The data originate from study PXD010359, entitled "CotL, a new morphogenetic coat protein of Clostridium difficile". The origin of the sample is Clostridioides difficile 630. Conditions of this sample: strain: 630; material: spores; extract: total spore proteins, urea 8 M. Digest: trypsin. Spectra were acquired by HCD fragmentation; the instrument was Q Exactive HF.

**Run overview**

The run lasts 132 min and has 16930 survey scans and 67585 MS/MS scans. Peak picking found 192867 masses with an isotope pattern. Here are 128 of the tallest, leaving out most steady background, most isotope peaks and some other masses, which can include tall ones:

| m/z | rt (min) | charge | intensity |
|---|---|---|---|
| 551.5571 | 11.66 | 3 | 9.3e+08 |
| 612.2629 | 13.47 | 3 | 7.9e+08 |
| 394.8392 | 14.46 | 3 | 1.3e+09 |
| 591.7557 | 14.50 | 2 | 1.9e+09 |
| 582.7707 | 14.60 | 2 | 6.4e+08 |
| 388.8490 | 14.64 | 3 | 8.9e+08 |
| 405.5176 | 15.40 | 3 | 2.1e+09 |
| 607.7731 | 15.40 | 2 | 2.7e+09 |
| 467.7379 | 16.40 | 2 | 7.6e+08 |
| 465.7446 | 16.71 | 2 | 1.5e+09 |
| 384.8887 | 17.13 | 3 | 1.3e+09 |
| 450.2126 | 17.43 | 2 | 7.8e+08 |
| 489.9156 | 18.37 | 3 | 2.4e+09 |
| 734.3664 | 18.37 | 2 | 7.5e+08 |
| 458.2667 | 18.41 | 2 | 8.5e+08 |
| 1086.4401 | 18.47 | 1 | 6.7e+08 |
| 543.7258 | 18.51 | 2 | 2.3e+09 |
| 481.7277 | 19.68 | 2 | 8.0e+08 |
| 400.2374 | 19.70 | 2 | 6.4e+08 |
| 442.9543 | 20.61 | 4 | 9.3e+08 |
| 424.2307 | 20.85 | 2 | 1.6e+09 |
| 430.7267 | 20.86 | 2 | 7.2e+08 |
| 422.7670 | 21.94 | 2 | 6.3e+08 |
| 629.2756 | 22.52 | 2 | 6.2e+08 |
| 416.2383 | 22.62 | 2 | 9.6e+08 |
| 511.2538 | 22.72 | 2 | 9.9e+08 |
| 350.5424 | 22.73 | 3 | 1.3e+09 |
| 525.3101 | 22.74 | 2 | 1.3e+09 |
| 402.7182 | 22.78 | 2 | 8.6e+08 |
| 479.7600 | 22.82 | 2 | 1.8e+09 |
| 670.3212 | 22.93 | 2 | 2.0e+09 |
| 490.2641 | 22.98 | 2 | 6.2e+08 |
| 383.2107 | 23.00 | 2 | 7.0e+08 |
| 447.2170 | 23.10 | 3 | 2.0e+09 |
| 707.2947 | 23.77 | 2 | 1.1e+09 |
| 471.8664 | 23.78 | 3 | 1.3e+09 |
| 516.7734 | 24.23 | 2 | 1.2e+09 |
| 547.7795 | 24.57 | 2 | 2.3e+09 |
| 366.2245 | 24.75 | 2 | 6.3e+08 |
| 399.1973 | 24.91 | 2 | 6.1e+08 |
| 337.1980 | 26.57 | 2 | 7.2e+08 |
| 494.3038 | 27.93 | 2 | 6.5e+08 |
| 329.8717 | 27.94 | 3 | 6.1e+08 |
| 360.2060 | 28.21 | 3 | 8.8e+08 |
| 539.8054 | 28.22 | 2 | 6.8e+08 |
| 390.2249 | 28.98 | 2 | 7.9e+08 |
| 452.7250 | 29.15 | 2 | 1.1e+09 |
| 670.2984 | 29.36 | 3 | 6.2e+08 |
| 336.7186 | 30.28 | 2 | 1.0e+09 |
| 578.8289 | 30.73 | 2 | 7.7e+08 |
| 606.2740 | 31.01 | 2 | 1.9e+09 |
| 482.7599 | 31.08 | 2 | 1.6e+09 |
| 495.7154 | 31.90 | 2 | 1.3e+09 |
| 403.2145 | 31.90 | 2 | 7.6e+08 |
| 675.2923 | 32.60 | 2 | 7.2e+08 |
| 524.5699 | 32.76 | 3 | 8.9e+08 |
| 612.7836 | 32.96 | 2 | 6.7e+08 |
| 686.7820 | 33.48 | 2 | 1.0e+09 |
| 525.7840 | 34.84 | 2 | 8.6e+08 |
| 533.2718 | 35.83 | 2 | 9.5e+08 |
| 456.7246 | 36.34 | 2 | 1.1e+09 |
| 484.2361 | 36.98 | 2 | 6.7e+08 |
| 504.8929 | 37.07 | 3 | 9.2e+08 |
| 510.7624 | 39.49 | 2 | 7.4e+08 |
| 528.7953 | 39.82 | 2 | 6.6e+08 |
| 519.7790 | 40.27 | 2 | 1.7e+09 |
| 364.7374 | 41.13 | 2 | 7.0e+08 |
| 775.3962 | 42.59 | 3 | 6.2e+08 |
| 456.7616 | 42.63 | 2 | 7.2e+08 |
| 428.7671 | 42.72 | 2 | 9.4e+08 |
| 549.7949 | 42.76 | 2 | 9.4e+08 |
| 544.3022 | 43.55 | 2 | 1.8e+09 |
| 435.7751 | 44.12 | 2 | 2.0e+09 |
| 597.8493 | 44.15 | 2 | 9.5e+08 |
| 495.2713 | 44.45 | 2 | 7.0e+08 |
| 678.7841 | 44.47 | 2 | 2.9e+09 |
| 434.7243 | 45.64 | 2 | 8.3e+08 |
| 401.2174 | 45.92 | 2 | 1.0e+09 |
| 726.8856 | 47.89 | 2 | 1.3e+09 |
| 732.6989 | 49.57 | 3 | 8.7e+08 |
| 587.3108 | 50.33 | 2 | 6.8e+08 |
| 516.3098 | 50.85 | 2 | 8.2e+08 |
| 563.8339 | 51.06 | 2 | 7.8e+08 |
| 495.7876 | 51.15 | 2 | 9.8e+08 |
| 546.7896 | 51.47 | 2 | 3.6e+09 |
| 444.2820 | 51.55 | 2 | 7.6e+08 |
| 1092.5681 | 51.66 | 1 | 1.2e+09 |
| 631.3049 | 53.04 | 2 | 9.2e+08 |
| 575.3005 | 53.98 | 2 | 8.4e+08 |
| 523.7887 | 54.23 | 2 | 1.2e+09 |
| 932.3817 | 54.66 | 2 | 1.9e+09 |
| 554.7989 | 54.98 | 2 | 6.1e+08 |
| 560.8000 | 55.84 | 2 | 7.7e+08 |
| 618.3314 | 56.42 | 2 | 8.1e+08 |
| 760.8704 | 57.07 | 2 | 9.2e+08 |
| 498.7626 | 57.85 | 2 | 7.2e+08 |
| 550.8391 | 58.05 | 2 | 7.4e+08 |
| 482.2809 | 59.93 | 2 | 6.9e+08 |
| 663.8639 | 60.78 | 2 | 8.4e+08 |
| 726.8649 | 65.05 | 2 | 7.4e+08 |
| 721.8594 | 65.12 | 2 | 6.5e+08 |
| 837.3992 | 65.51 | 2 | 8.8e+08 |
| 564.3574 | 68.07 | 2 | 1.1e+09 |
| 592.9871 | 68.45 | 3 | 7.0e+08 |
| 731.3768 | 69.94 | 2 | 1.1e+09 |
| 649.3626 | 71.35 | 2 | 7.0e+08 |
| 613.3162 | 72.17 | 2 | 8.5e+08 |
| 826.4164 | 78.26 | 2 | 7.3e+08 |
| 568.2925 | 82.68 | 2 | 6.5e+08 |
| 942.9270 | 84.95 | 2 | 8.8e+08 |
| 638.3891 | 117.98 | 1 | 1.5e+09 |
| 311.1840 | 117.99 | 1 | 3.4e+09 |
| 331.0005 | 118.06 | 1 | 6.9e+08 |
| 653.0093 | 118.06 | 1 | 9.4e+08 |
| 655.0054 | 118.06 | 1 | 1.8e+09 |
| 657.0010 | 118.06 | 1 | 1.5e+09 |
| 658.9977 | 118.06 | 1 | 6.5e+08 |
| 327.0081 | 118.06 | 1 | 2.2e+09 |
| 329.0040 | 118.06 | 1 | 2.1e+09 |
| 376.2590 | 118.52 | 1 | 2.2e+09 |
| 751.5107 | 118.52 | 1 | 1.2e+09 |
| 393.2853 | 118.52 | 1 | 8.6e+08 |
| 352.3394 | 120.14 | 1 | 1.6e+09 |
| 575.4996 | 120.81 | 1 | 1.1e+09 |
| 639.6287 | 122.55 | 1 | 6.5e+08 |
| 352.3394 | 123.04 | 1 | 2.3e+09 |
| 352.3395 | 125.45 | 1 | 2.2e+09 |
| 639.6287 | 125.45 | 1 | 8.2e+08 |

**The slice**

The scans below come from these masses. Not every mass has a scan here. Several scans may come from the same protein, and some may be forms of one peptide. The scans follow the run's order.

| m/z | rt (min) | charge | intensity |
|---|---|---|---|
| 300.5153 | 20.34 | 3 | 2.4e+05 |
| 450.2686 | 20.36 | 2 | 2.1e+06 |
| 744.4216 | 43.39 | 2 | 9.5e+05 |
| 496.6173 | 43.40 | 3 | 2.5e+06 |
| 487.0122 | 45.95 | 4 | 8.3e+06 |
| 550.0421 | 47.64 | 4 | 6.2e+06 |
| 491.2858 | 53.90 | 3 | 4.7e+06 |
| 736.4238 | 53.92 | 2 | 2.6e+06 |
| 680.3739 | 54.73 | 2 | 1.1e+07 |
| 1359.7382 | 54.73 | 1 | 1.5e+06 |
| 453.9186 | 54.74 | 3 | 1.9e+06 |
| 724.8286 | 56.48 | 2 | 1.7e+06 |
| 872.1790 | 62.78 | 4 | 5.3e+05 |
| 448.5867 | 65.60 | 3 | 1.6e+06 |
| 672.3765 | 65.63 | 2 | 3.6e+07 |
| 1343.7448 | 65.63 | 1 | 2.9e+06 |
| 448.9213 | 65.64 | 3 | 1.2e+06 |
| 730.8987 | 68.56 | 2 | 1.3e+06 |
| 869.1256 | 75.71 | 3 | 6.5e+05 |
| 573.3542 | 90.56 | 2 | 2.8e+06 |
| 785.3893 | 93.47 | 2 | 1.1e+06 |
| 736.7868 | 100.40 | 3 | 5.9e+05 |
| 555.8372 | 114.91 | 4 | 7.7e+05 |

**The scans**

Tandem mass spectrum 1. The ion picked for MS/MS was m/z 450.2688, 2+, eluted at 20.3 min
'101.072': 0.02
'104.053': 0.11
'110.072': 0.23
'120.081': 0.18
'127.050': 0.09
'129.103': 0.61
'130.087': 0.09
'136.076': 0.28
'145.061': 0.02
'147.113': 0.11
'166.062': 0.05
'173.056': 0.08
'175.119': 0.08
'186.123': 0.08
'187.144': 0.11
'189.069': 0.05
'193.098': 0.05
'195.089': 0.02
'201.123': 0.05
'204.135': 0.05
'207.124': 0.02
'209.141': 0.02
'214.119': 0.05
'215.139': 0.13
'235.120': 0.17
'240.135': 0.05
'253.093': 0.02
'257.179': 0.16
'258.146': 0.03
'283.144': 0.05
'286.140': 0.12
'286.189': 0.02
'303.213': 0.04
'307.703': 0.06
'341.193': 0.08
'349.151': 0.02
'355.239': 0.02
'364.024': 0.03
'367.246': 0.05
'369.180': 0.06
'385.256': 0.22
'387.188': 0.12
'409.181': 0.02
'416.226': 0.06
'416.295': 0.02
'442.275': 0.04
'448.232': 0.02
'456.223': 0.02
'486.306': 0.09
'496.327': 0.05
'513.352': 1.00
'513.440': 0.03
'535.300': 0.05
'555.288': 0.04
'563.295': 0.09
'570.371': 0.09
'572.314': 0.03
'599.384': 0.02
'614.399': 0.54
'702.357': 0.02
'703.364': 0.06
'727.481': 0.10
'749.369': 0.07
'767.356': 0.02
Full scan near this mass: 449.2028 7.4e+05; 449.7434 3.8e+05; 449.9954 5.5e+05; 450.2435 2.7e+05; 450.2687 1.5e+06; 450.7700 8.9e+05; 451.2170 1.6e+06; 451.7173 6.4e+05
Top candidate: GDITPIRK
Probability: 0.99
Source protein: DUF2520 domain-containing protein (CD630_15140, Q18C35)
Ions assigned: 147.113 (y_1); 303.213 (y_2); 416.295 (y_3); 513.352 (y_4); 257.179 (y_4^2); 614.399 (y_5); 307.703 (y_5^2); 727.481 (y_6); 173.056 (b_2); 286.140 (b_3); 387.188 (b_4); 129.103 (y_1-H2O); 130.087 (y_1-NH3); 286.189 (y_2-NH3); 496.327 (y_4-NH3); 355.239 (y_6-H2O^2); 369.180 (b_4-H2O); 145.061 (a_2); 258.146 (a_3); 187.144 (internal-IT-CO); 215.139 (internal-IT); 367.246 (internal-PIR)

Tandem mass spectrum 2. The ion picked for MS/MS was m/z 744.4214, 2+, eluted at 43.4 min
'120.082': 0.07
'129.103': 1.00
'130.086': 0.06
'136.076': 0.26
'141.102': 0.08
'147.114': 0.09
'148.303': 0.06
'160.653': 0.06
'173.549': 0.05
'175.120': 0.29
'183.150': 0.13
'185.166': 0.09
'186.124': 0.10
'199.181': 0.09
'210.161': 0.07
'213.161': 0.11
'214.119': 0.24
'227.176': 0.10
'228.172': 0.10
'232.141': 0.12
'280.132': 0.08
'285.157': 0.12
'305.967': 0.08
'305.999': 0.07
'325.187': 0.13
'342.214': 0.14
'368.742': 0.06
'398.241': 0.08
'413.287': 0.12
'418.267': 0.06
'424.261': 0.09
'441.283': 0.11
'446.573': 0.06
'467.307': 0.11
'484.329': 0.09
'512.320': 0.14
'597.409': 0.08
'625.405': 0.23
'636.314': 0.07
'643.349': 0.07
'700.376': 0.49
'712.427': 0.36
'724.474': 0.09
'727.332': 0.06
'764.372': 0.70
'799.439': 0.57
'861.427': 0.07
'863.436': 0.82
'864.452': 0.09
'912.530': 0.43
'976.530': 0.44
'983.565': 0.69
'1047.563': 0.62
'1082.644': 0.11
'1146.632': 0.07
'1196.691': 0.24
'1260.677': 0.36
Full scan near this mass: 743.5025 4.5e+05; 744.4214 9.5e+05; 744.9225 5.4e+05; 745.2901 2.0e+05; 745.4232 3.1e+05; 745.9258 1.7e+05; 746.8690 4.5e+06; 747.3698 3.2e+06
Top candidate: KVNVAIVGATGM[+15.9949]VGR
Probability: 0.99
Source protein: Aspartate-semialdehyde dehydrogenase (asd, Q17ZW9)
Ions assigned: 175.120 (y_1); 232.141 (y_2); 636.314 (y_6); 764.372 (y_8); 863.436 (y_9); 976.530 (y_10); 1047.563 (y_11); 1146.632 (y_12); 1260.677 (y_13); 228.172 (b_2); 342.214 (b_3); 441.283 (b_4); 512.320 (b_5); 625.405 (b_6); 724.474 (b_7); 643.349 (y_7-CH4SO); 700.376 (y_8-CH4SO); 799.439 (y_9-CH4SO); 912.530 (y_10-CH4SO); 983.565 (y_11-CH4SO); 210.161 (b_2-H2O); 325.187 (b_3-NH3); 413.287 (a_4); 484.329 (a_5); 597.409 (a_6); 712.427 (precursor-CH4SO^2); 185.166 (internal-IV-CO); 186.124 (internal-VN-CO); 213.161 (internal-IV); 214.119 (internal-VN); 285.157 (internal-NVA); 398.241 (internal-NVAI)

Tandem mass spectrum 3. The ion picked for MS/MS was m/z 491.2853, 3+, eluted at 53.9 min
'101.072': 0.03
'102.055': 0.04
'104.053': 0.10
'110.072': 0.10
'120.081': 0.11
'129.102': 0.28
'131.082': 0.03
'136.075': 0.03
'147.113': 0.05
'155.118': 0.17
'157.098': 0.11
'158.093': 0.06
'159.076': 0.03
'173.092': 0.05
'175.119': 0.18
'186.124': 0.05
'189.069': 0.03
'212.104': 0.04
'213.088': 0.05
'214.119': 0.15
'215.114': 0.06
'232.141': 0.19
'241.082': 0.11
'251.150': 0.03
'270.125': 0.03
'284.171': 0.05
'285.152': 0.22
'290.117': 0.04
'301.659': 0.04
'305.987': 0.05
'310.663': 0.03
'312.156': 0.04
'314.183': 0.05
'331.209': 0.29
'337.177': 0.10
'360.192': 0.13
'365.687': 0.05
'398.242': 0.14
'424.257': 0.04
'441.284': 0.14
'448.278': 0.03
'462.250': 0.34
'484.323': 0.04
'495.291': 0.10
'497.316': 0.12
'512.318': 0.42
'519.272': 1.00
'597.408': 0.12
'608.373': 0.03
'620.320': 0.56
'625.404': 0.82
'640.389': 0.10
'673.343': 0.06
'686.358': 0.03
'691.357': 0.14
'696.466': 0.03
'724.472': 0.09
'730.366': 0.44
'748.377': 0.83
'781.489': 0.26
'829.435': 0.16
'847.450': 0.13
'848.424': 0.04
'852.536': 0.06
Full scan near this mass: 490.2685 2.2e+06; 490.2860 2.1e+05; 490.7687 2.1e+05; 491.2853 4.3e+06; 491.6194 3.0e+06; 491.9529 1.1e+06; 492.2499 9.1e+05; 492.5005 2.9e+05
Relative to scan 2, this peptide measures about 15.99 Da lighter. Shared peaks include that scan's b_4, b_5, b_6, b_7, y_1 and y_2. Moved by the same mass: scan 2's y_6 to 620.320, y_8 to 748.377, y_9 to 847.450.
Top candidate: KVNVAIVGATGMVGR
Probability: 0.99
Source protein: Aspartate-semialdehyde dehydrogenase (asd, Q17ZW9)
Ions assigned: 175.119 (y_1); 232.141 (y_2); 331.209 (y_3); 462.250 (y_4); 519.272 (y_5); 620.320 (y_6); 310.663 (y_6^2); 691.357 (y_7); 748.377 (y_8); 847.450 (y_9); 441.284 (b_4); 512.318 (b_5); 625.404 (b_6); 724.472 (b_7); 781.489 (b_8); 852.536 (b_9); 158.093 (y_1-NH3); 215.114 (y_2-NH3); 314.183 (y_3-NH3); 301.659 (y_6-H2O^2); 673.343 (y_7-H2O); 337.177 (y_7-H2O^2); 730.366 (y_8-H2O); 365.687 (y_8-H2O^2); 829.435 (y_9-H2O); 424.257 (b_4-NH3); 495.291 (b_5-NH3); 608.373 (b_6-NH3); 484.323 (a_5); 597.408 (a_6); 129.102 (internal-VG-CO); 131.082 (internal-TG-CO); 157.098 (internal-VG); 159.076 (internal-TG); 173.092 (internal-AT); 186.124 (internal-VN-CO); 189.069 (internal-GM); 214.119 (internal-VN); 290.117 (internal-TGM); 398.242 (internal-NVAI); 104.053 (immonium M)

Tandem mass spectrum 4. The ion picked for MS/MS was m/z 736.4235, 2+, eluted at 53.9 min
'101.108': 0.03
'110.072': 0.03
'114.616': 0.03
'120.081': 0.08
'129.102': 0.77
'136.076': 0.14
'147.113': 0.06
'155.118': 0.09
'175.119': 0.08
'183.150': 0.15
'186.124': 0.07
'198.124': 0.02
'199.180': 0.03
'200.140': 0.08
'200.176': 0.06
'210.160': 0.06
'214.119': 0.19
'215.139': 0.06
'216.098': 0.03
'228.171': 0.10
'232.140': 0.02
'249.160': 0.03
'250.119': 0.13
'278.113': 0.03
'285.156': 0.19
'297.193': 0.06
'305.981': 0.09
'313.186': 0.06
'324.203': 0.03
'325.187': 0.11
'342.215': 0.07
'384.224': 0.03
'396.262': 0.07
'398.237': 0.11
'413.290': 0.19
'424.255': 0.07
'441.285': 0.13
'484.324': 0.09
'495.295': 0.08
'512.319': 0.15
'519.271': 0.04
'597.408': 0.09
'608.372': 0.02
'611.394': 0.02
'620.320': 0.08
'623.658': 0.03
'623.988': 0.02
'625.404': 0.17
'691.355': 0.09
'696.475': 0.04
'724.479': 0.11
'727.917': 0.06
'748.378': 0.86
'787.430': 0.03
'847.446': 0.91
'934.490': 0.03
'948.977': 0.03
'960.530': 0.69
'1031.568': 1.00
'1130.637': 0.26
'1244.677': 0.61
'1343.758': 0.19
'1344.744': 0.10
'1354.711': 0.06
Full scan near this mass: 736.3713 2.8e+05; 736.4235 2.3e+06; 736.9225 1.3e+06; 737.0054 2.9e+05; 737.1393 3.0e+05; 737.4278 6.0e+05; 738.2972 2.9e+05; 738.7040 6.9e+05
The same neutral mass as scan 3, at another charge and at about the same time. Shared peaks include scan 3's b_7, y_1, y_2, y_5, y_6, y_7, y_8 and y_9.
Top candidate: KVNVAIVGATGMVGR
Probability: 0.99
Source protein: Aspartate-semialdehyde dehydrogenase (asd, Q17ZW9)
Ions assigned: 175.119 (y_1); 232.140 (y_2); 519.271 (y_5); 620.320 (y_6); 691.355 (y_7); 748.378 (y_8); 847.446 (y_9); 960.530 (y_10); 1031.568 (y_11); 1130.637 (y_12); 1244.677 (y_13); 1343.758 (y_14); 228.171 (b_2); 342.215 (b_3); 441.285 (b_4); 512.319 (b_5); 625.404 (b_6); 724.479 (b_7); 210.160 (b_2-H2O); 324.203 (b_3-H2O); 325.187 (b_3-NH3); 424.255 (b_4-NH3); 495.295 (b_5-NH3); 608.372 (b_6-NH3); 101.108 (a_1); 200.176 (a_2); 413.290 (a_4); 484.324 (a_5); 597.408 (a_6); 696.475 (a_7); 727.917 (precursor-NH3^2); 186.124 (internal-VN-CO); 214.119 (internal-VN); 285.156 (internal-NVA); 313.186 (internal-VNV); 384.224 (internal-VNVA); 398.237 (internal-NVAI)

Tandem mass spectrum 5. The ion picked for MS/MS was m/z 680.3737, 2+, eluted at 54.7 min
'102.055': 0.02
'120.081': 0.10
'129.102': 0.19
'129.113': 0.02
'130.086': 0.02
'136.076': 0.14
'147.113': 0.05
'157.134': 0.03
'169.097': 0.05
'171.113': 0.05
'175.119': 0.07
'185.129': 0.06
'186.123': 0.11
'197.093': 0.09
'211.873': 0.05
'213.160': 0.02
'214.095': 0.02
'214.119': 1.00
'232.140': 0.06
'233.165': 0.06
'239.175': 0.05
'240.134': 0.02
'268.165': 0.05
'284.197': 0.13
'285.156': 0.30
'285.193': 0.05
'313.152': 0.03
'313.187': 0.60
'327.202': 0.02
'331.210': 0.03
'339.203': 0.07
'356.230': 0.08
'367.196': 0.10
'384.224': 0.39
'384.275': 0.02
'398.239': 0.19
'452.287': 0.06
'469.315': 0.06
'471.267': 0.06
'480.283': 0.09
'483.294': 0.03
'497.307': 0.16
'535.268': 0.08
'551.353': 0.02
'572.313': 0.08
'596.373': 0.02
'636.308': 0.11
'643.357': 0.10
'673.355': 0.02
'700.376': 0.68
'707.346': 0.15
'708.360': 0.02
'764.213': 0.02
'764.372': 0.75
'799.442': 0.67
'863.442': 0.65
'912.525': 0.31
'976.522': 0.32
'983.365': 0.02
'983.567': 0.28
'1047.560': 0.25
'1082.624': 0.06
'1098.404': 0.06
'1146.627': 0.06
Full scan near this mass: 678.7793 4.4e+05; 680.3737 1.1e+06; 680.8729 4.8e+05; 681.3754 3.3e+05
Relative to scan 2, this peptide measures about 128.10 Da lighter. Recurring here: scan 2's y_1, y_2, y_6, y_8, y_9, y_10, y_11 and y_12. Shifted by that mass: scan 2's b_3 to 214.119 (b_2 here), b_4 to 313.187 (b_3 here), b_5 to 384.224 (b_4 here), b_6 to 497.307 (b_5 here), b_7 to 596.373 (b_6 here).
Top candidate: VNVAIVGATGM[+15.9949]VGR
Probability: 0.99
Source protein: Aspartate-semialdehyde dehydrogenase (asd, Q17ZW9)
Ions assigned: 175.119 (y_1); 232.140 (y_2); 331.210 (y_3); 535.268 (y_5); 636.308 (y_6); 707.346 (y_7); 764.372 (y_8); 863.442 (y_9); 976.522 (y_10); 1047.560 (y_11); 1146.627 (y_12); 214.119 (b_2); 313.187 (b_3); 384.224 (b_4); 497.307 (b_5); 596.373 (b_6); 471.267 (y_5-CH4SO); 572.313 (y_6-CH4SO); 700.376 (y_8-CH4SO); 799.442 (y_9-CH4SO); 912.525 (y_10-CH4SO); 983.567 (y_11-CH4SO); 1082.624 (y_12-CH4SO); 197.093 (b_2-NH3); 367.196 (b_4-NH3); 480.283 (b_5-NH3); 186.123 (a_2); 285.193 (a_3); 356.230 (a_4); 469.315 (a_5); 157.134 (internal-AI-CO); 171.113 (internal-VA); 185.129 (internal-AI); 213.160 (internal-IV); 284.197 (internal-VAI); 285.156 (internal-NVA); 398.239 (internal-NVAI); 129.113 (immonium R)

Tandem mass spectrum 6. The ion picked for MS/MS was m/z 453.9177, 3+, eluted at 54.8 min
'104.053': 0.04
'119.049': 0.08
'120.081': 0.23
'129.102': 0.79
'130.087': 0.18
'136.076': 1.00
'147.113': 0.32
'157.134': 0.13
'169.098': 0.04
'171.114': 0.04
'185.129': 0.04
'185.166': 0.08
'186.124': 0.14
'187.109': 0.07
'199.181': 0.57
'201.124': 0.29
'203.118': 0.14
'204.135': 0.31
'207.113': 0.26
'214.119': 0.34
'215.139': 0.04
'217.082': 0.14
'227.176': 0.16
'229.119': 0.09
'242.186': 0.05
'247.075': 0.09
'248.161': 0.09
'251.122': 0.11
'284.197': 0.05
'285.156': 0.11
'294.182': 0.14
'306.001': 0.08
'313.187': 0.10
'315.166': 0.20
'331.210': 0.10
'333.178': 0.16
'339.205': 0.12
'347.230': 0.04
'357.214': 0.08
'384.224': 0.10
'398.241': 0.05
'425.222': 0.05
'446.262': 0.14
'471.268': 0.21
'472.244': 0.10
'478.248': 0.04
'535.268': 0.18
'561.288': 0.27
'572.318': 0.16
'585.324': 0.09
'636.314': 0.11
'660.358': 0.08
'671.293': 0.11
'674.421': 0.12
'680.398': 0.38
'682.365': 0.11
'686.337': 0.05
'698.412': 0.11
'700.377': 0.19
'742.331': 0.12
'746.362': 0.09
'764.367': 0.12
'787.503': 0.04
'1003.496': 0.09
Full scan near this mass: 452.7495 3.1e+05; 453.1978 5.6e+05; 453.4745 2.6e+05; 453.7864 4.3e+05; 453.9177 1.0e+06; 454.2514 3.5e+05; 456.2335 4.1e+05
The same neutral mass as scan 5, at another charge and at about the same time. Shared peaks include that scan's b_2, b_3, b_4, y_3, y_5, y_6 and y_8.
Top candidate: VNVAIVGATGM[+15.9949]VGR
Probability: 0.90
Source protein: Aspartate-semialdehyde dehydrogenase (asd, Q17ZW9)
Ions assigned: 331.210 (y_3); 478.248 (y_4); 535.268 (y_5); 636.314 (y_6); 764.367 (y_8); 214.119 (b_2); 313.187 (b_3); 384.224 (b_4); 471.268 (y_5-CH4SO); 572.318 (y_6-CH4SO); 700.377 (y_8-CH4SO); 746.362 (y_8-H2O); 186.124 (a_2); 104.053 (immonium M)
Probably co-isolated: ILKDLDVDIEGK/3 at m/z 453.26, with 147.113 (y_1); 204.135 (y_2); 227.176 (b_2); 333.178 (y_3); 446.262 (y_4); 561.288 (y_5); 660.358 (y_6); 698.412 (b_6); 1003.496 (y_9)

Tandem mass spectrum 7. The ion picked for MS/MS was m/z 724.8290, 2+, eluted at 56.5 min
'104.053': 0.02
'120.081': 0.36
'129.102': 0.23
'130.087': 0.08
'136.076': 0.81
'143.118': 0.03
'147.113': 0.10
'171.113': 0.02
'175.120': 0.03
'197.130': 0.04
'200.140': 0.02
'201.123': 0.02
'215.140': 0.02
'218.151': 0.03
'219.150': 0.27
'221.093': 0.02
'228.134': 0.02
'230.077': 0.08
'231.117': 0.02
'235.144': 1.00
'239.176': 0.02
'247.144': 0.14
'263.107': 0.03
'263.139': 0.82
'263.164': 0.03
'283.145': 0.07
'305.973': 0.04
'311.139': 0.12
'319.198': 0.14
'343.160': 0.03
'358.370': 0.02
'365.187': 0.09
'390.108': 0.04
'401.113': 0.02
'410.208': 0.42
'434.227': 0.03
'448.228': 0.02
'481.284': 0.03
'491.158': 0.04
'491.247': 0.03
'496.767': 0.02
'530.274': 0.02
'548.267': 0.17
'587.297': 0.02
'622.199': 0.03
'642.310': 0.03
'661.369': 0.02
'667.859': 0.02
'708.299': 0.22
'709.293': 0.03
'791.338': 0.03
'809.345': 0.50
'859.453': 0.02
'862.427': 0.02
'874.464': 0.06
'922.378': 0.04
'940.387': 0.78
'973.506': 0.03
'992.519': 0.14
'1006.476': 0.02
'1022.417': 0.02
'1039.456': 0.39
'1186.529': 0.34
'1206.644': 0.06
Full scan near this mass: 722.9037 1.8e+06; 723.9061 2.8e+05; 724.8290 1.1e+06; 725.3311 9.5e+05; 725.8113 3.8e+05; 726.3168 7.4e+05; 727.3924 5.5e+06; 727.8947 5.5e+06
Top candidate: VYFVMTC[+57.0215]GGDTAK
Probability: 0.99
Source protein: Ferredoxin (CD630_31210, Q184V9)
Ions assigned: 147.113 (y_1); 218.151 (y_2); 319.198 (y_3); 434.227 (y_4); 491.247 (y_5); 548.267 (y_6); 708.299 (y_7); 809.345 (y_8); 940.387 (y_9); 1039.456 (y_10); 1186.529 (y_11); 263.139 (b_2); 410.208 (b_3); 129.102 (y_1-H2O); 130.087 (y_1-NH3); 200.140 (y_2-H2O); 201.123 (y_2-NH3); 791.338 (y_8-H2O); 922.378 (y_9-H2O); 235.144 (a_2); 219.150 (internal-FV-CO); 230.077 (internal-GGD); 231.117 (internal-VM); 247.144 (internal-FV); 283.145 (internal-YF-CO); 311.139 (internal-YF); 390.108 (internal-C[+57.0215]GGD); 104.053 (immonium M); 120.081 (immonium F); 136.076 (immonium Y)

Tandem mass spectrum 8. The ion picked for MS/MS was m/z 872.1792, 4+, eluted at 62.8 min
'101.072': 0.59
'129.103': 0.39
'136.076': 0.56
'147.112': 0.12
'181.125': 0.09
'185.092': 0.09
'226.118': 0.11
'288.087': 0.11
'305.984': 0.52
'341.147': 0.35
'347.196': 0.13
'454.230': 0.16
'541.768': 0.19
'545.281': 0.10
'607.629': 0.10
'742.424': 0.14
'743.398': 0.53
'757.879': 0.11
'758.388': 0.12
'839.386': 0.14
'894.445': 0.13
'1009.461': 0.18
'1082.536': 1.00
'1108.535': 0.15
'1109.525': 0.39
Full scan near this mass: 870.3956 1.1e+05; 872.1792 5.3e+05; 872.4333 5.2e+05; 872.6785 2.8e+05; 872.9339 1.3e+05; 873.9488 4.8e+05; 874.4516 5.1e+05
Top candidate: no reliable match

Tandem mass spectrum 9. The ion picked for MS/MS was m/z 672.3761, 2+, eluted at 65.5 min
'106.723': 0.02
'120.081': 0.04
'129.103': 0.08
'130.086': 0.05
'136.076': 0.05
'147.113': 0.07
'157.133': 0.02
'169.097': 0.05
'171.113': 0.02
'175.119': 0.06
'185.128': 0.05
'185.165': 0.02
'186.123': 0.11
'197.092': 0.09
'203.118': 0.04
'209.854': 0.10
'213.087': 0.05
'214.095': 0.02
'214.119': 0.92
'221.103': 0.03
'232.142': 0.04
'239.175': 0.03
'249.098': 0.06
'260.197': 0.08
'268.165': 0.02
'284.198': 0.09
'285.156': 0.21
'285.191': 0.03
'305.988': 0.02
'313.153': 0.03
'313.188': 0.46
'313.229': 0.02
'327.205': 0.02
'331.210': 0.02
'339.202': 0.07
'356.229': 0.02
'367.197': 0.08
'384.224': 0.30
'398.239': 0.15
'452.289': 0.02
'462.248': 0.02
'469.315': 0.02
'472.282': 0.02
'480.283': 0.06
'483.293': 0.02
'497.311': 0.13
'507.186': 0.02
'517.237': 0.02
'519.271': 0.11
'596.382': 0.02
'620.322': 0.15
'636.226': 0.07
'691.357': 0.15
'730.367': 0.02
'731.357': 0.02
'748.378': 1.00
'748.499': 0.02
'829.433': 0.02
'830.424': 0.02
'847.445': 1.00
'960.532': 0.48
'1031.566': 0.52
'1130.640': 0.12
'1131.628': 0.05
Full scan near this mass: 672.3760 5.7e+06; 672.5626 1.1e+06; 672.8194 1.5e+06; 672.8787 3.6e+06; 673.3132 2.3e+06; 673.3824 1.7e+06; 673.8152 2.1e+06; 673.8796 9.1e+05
Relative to scan 6, the neutral mass is about 15.99 Da lighter. Shared peaks include scan 6's b_2, b_3, b_4 and y_3. Shifted by that mass: that scan's y_4 to 462.248, y_5 to 519.271, y_6 to 620.322, y_8 to 748.378.
Top candidate: VNVAIVGATGMVGR
Probability: 0.99
Source protein: Aspartate-semialdehyde dehydrogenase (asd, Q17ZW9)
Ions assigned: 175.119 (y_1); 232.142 (y_2); 331.210 (y_3); 462.248 (y_4); 519.271 (y_5); 620.322 (y_6); 691.357 (y_7); 748.378 (y_8); 847.445 (y_9); 960.532 (y_10); 1031.566 (y_11); 1130.640 (y_12); 214.119 (b_2); 313.188 (b_3); 384.224 (b_4); 497.311 (b_5); 596.382 (b_6); 730.367 (y_8-H2O); 731.357 (y_8-NH3); 829.433 (y_9-H2O); 830.424 (y_9-NH3); 197.092 (b_2-NH3); 367.197 (b_4-NH3); 480.283 (b_5-NH3); 186.123 (a_2); 285.191 (a_3); 356.229 (a_4); 469.315 (a_5); 157.133 (internal-AI-CO); 171.113 (internal-VA); 185.128 (internal-AI); 284.198 (internal-VAI); 285.156 (internal-NVA); 398.239 (internal-NVAI)

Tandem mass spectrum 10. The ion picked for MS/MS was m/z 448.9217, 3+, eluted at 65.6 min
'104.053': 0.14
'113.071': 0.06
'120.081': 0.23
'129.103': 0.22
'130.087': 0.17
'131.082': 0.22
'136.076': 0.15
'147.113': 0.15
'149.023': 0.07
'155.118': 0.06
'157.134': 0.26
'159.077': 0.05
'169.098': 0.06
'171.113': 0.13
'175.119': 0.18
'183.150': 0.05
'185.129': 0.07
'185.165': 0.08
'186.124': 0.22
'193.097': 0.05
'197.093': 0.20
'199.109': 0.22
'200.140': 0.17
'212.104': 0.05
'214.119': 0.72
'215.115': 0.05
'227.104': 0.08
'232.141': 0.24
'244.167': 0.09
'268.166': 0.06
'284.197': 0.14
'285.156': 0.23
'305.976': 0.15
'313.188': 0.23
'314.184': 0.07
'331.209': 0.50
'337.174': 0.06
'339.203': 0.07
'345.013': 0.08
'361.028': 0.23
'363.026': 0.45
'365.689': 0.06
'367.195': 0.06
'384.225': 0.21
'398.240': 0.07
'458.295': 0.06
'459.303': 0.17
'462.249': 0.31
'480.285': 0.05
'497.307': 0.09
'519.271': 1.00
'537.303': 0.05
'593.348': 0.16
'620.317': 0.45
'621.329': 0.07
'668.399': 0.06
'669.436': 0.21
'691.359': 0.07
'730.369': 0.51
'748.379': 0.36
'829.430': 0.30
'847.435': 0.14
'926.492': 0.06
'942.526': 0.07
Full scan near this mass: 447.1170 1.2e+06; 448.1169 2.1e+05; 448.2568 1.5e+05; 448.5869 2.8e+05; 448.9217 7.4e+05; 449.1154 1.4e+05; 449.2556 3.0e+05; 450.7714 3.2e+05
Top candidate: VNVAIVGATGMVGR as its M+1 isotope
Probability: 0.99
Source protein: Aspartate-semialdehyde dehydrogenase (asd, Q17ZW9)
Ions assigned: 175.119 (y_1); 232.141 (y_2); 331.209 (y_3); 462.249 (y_4); 519.271 (y_5); 620.317 (y_6); 691.359 (y_7); 748.379 (y_8); 214.119 (b_2); 313.188 (b_3); 384.225 (b_4); 497.307 (b_5); 215.115 (y_2-NH3); 314.184 (y_3-NH3); 337.174 (y_7-H2O^2); 730.369 (y_8-H2O); 365.689 (y_8-H2O^2); 829.430 (y_9-H2O); 942.526 (y_10-H2O); 197.093 (b_2-NH3); 367.195 (b_4-NH3); 480.285 (b_5-NH3); 186.124 (a_2); 131.082 (internal-TG-CO); 157.134 (internal-AI-CO); 159.077 (internal-TG); 171.113 (internal-VA); 185.129 (internal-AI); 284.197 (internal-VAI); 285.156 (internal-NVA); 398.240 (internal-NVAI); 104.053 (immonium M)

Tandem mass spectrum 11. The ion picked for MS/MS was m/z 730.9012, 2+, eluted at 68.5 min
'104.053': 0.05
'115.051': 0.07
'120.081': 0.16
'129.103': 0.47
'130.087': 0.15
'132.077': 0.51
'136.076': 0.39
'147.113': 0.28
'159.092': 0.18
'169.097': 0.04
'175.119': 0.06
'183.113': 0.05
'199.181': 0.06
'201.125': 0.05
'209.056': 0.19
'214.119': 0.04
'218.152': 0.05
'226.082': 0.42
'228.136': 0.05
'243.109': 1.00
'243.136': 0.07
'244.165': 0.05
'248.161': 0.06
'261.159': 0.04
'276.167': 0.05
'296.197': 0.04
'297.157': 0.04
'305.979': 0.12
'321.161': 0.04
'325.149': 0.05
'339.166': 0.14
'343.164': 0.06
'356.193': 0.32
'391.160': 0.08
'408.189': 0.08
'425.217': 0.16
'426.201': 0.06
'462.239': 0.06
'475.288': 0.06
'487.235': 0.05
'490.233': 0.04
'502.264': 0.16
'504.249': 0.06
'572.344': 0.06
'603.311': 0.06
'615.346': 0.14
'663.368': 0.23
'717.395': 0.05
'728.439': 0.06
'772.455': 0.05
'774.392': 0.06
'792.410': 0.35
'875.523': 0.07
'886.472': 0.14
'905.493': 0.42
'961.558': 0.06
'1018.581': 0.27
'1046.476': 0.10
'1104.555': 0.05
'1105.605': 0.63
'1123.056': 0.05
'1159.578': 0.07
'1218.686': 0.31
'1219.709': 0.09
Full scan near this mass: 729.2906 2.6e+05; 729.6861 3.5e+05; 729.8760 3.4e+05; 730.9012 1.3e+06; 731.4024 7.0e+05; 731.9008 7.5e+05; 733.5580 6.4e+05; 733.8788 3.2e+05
Top candidate: NQLSLLESTNLTK
Probability: 0.99
Source protein: DUF2520 domain-containing protein (CD630_15140, Q18C35)
Ions assigned: 147.113 (y_1); 248.161 (y_2); 475.288 (y_4); 663.368 (y_6); 792.410 (y_7); 905.493 (y_8); 1018.581 (y_9); 1105.605 (y_10); 1218.686 (y_11); 243.109 (b_2); 356.193 (b_3); 129.103 (y_1-H2O); 130.087 (y_1-NH3); 774.392 (y_7-H2O); 226.082 (b_2-NH3); 339.166 (b_3-NH3); 425.217 (b_4-H2O); 426.201 (b_4-NH3); 183.113 (internal-LS-H2O); 201.125 (internal-LS); 228.136 (internal-NL); 243.136 (internal-LE)

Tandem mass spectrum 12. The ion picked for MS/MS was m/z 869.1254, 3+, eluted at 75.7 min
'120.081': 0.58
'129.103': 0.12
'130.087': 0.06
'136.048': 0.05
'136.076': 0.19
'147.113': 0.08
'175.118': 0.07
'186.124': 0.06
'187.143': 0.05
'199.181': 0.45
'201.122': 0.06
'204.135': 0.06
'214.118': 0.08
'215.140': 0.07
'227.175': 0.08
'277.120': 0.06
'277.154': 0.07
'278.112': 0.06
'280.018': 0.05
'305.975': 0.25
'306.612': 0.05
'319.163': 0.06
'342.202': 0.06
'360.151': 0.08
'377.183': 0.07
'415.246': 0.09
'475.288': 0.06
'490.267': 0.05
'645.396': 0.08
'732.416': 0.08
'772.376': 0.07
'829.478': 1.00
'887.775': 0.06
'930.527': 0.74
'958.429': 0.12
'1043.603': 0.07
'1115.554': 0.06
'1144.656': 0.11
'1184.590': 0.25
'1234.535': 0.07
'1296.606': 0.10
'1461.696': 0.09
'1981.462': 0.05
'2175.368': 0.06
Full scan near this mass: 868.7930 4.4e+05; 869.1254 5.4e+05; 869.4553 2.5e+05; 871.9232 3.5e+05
Top candidate: IISDIRNENEFETITPSGLGGTIK as its M+1 isotope
Probability: 0.90
Source protein: Ferredoxin (CD630_31210, Q184V9)
Ions assigned: 147.113 (y_1); 475.288 (y_5); 645.396 (y_7); 829.478 (y_9); 415.246 (y_9^2); 930.527 (y_10); 1043.603 (y_11); 1144.656 (y_12); 227.175 (b_2); 1184.590 (b_10); 129.103 (y_1-H2O); 130.087 (y_1-NH3); 201.122 (y_4-NH3^2); 772.376 (b_13-H2O^2); 199.181 (a_2); 187.143 (internal-TI-CO); 215.140 (internal-TI); 277.120 (internal-EF); 120.081 (immonium F)

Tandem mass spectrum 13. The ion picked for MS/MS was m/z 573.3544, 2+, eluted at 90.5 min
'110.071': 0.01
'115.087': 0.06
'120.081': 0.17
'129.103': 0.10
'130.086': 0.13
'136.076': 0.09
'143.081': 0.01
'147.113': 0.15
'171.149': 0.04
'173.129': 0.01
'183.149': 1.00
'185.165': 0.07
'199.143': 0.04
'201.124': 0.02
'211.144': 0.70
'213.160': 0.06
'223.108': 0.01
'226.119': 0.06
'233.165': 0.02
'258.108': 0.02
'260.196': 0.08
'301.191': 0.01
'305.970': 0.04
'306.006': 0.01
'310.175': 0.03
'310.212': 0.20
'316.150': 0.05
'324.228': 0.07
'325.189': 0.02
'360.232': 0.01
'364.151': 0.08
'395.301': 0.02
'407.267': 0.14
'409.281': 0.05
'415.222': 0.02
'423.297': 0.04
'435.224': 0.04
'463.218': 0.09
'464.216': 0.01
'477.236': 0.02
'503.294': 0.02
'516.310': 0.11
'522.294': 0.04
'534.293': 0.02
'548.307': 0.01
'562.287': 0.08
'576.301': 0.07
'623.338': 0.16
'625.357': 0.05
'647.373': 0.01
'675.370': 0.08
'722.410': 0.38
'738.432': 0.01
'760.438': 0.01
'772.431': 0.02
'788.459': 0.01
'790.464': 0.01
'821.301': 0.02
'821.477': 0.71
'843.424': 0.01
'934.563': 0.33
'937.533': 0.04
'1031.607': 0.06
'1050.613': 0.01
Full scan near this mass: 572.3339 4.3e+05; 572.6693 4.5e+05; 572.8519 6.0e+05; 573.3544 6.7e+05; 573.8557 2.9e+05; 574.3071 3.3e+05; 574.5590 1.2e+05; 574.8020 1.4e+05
Top candidate: LPIVVTDFIK as its M+1 isotope
Probability: 0.99
Source protein: Ferredoxin (CD630_31210, Q184V9)
Ions assigned: 147.113 (y_1); 260.196 (y_2); 407.267 (y_3); 522.294 (y_4); 623.338 (y_5); 722.410 (y_6); 821.477 (y_7); 934.563 (y_8); 1031.607 (y_9); 516.310 (y_9^2); 211.144 (b_2); 324.228 (b_3); 423.297 (b_4); 738.432 (b_7); 129.103 (y_1-H2O); 130.086 (y_1-NH3); 183.149 (a_2); 395.301 (a_4); 171.149 (internal-VV-CO); 173.129 (internal-VT-CO); 185.165 (internal-IV-CO); 199.143 (internal-VV); 201.124 (internal-VT); 213.160 (internal-IV); 310.212 (internal-PIV); 316.150 (internal-VTD); 364.151 (internal-TDF); 409.281 (internal-PIVV); 415.222 (internal-VVTD); 463.218 (internal-VTDF); 477.236 (internal-TDFI); 625.357 (internal-PIVVTD); 120.081 (immonium F)

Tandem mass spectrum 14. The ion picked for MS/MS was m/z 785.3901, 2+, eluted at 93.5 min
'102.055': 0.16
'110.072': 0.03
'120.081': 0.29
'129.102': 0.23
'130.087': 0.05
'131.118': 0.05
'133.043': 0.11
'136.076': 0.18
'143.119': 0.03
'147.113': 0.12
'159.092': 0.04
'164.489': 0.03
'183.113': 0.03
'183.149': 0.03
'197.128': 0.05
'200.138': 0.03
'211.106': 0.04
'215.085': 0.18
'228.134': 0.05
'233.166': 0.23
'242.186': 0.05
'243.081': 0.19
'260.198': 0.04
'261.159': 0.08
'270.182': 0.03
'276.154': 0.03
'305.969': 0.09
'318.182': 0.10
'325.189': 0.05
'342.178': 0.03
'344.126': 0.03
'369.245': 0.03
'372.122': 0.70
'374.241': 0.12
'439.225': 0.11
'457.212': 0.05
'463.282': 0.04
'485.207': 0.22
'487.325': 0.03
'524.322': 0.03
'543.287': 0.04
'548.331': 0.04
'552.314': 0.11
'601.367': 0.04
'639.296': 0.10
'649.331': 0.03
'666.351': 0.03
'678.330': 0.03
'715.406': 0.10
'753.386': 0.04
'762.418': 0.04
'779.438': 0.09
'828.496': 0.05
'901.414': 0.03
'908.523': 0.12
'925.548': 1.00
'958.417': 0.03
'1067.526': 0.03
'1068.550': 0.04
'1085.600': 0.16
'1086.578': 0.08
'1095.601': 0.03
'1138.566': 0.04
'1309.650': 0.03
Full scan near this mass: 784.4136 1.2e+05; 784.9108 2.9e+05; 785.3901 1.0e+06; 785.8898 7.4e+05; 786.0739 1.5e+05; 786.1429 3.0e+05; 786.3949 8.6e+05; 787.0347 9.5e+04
Top candidate: C[+39.9949]VELC[+57.0215]PLNNINLK
Probability: 0.75
Also possible: something unlisted 0.25
Source protein: Ferredoxin (CD630_31210, Q184V9), if the peptide is right
Ions assigned: 147.113 (y_1); 260.198 (y_2); 374.241 (y_3); 487.325 (y_4); 601.367 (y_5); 715.406 (y_6); 828.496 (y_7); 925.548 (y_8); 463.282 (y_8^2); 543.287 (y_9^2); 243.081 (b_2); 372.122 (b_3); 485.207 (b_4); 129.102 (y_1-H2O); 130.087 (y_1-NH3); 242.186 (y_2-H2O); 908.523 (y_8-NH3); 1068.550 (y_9-NH3); 215.085 (a_2); 344.126 (a_3); 457.212 (a_4); 200.138 (internal-LN-CO); 228.134 (internal-LN); 325.189 (internal-PLN); 342.178 (internal-LNN); 552.314 (internal-PLNNI); 102.055 (immonium E); 133.043 (immonium C(cam))

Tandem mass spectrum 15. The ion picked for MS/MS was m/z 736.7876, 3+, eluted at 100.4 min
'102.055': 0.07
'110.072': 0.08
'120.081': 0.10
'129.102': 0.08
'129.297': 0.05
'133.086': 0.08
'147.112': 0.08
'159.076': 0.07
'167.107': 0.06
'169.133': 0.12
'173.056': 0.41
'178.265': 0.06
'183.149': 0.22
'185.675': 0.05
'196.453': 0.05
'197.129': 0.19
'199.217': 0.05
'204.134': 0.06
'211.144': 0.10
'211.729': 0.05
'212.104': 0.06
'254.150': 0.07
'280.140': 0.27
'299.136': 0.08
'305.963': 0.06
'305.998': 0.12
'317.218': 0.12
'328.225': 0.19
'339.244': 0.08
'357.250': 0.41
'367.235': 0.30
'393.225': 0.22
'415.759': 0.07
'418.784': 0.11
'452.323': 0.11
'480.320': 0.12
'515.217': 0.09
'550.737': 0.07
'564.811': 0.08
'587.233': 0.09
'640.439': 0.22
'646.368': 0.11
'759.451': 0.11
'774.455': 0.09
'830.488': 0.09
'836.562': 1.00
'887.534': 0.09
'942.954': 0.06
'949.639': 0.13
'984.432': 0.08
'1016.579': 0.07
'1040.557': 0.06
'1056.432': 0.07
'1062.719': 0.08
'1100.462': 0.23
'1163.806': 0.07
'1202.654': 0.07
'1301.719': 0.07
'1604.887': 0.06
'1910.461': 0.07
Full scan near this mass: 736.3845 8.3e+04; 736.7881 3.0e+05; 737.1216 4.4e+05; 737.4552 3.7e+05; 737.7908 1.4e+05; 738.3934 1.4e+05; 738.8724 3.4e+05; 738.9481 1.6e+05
Top candidate: AAHLPGVIASQTLIPVIGLPIK
Probability: 0.99
Source protein: N5-carboxyaminoimidazole ribonucleotide mutase (purE, Q18CV6)
Ions assigned: 147.112 (y_1); 357.250 (y_3); 640.439 (y_6); 836.562 (y_8); 418.784 (y_8^2); 949.639 (y_9); 1062.719 (y_10); 280.140 (b_3); 393.225 (b_4); 646.368 (b_7); 759.451 (b_8); 830.488 (b_9); 129.102 (y_1-H2O); 452.323 (y_4-H2O); 564.811 (b_12-H2O^2); 254.150 (internal-PGV); 328.225 (internal-TLI); 367.235 (internal-LPGV); 480.320 (internal-PVIGL); 110.072 (immonium H)

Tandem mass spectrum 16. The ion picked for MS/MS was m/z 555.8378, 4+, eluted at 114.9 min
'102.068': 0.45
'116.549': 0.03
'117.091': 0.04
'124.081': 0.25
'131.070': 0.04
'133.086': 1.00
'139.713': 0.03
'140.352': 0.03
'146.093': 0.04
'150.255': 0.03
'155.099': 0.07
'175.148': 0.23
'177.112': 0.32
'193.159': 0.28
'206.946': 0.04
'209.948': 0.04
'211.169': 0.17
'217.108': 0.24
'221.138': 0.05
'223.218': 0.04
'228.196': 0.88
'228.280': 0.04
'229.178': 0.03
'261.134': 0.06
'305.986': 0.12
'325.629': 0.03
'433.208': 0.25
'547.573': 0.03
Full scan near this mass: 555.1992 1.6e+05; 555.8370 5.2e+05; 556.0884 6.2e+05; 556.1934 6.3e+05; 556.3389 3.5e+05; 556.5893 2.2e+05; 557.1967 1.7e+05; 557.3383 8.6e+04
Top candidate: unidentified

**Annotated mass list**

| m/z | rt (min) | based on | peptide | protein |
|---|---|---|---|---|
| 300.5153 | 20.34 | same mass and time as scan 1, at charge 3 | GDITPIRK | DUF2520 domain-containing protein (Q18C35) |
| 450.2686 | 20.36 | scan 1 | GDITPIRK | DUF2520 domain-containing protein (Q18C35) |
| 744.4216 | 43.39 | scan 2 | KVNVAIVGATGM[+15.9949]VGR | asd |
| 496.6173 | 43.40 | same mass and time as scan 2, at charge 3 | KVNVAIVGATGM[+15.9949]VGR | asd |
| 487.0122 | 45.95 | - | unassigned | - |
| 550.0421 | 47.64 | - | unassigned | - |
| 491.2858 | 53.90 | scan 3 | KVNVAIVGATGMVGR | asd |
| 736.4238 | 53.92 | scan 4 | KVNVAIVGATGMVGR | asd |
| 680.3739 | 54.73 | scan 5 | VNVAIVGATGM[+15.9949]VGR | asd |
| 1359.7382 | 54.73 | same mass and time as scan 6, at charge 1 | VNVAIVGATGM[+15.9949]VGR | asd |
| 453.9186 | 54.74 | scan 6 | VNVAIVGATGM[+15.9949]VGR | asd |
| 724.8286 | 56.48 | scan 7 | VYFVMTC[+57.0215]GGDTAK | Ferredoxin (Q184V9) |
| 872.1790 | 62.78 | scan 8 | unassigned | - |
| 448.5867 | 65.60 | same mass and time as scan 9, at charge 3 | VNVAIVGATGMVGR | asd |
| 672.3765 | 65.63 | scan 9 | VNVAIVGATGMVGR | asd |
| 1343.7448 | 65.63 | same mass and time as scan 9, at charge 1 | VNVAIVGATGMVGR | asd |
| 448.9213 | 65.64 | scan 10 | VNVAIVGATGMVGR as its M+1 isotope | asd |
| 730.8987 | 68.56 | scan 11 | NQLSLLESTNLTK | DUF2520 domain-containing protein (Q18C35) |
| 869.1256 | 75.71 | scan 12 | IISDIRNENEFETITPSGLGGTIK as its M+1 isotope | Ferredoxin (Q184V9) |
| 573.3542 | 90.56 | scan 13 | LPIVVTDFIK as its M+1 isotope | Ferredoxin (Q184V9) |
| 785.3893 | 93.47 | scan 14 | C[+39.9949]VELC[+57.0215]PLNNINLK (uncertain) | Ferredoxin (Q184V9), if the peptide is right |
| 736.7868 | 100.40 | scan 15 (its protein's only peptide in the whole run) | AAHLPGVIASQTLIPVIGLPIK | purE (rests on one peptide) |
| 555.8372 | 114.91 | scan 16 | unassigned | - |

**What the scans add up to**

- Scans 1 and 11: 2 peptides of DUF2520 domain-containing protein (CD630_15140, Q18C35). These scans cover residues 19-31 and 218-225 of its 298 residues.
- Scans 2, 3, 4, 5, 6, 9 and 10: 2 peptides of Aspartate-semialdehyde dehydrogenase (asd, Q17ZW9). These scans cover residues 3-17 of its 333 residues.
- Scans 7, 12 and 13: 3 peptides of Ferredoxin (CD630_31210, Q184V9). These scans cover residues 59-68, 78-90 and 144-167 of its 249 residues. Scan 14 may belong here too.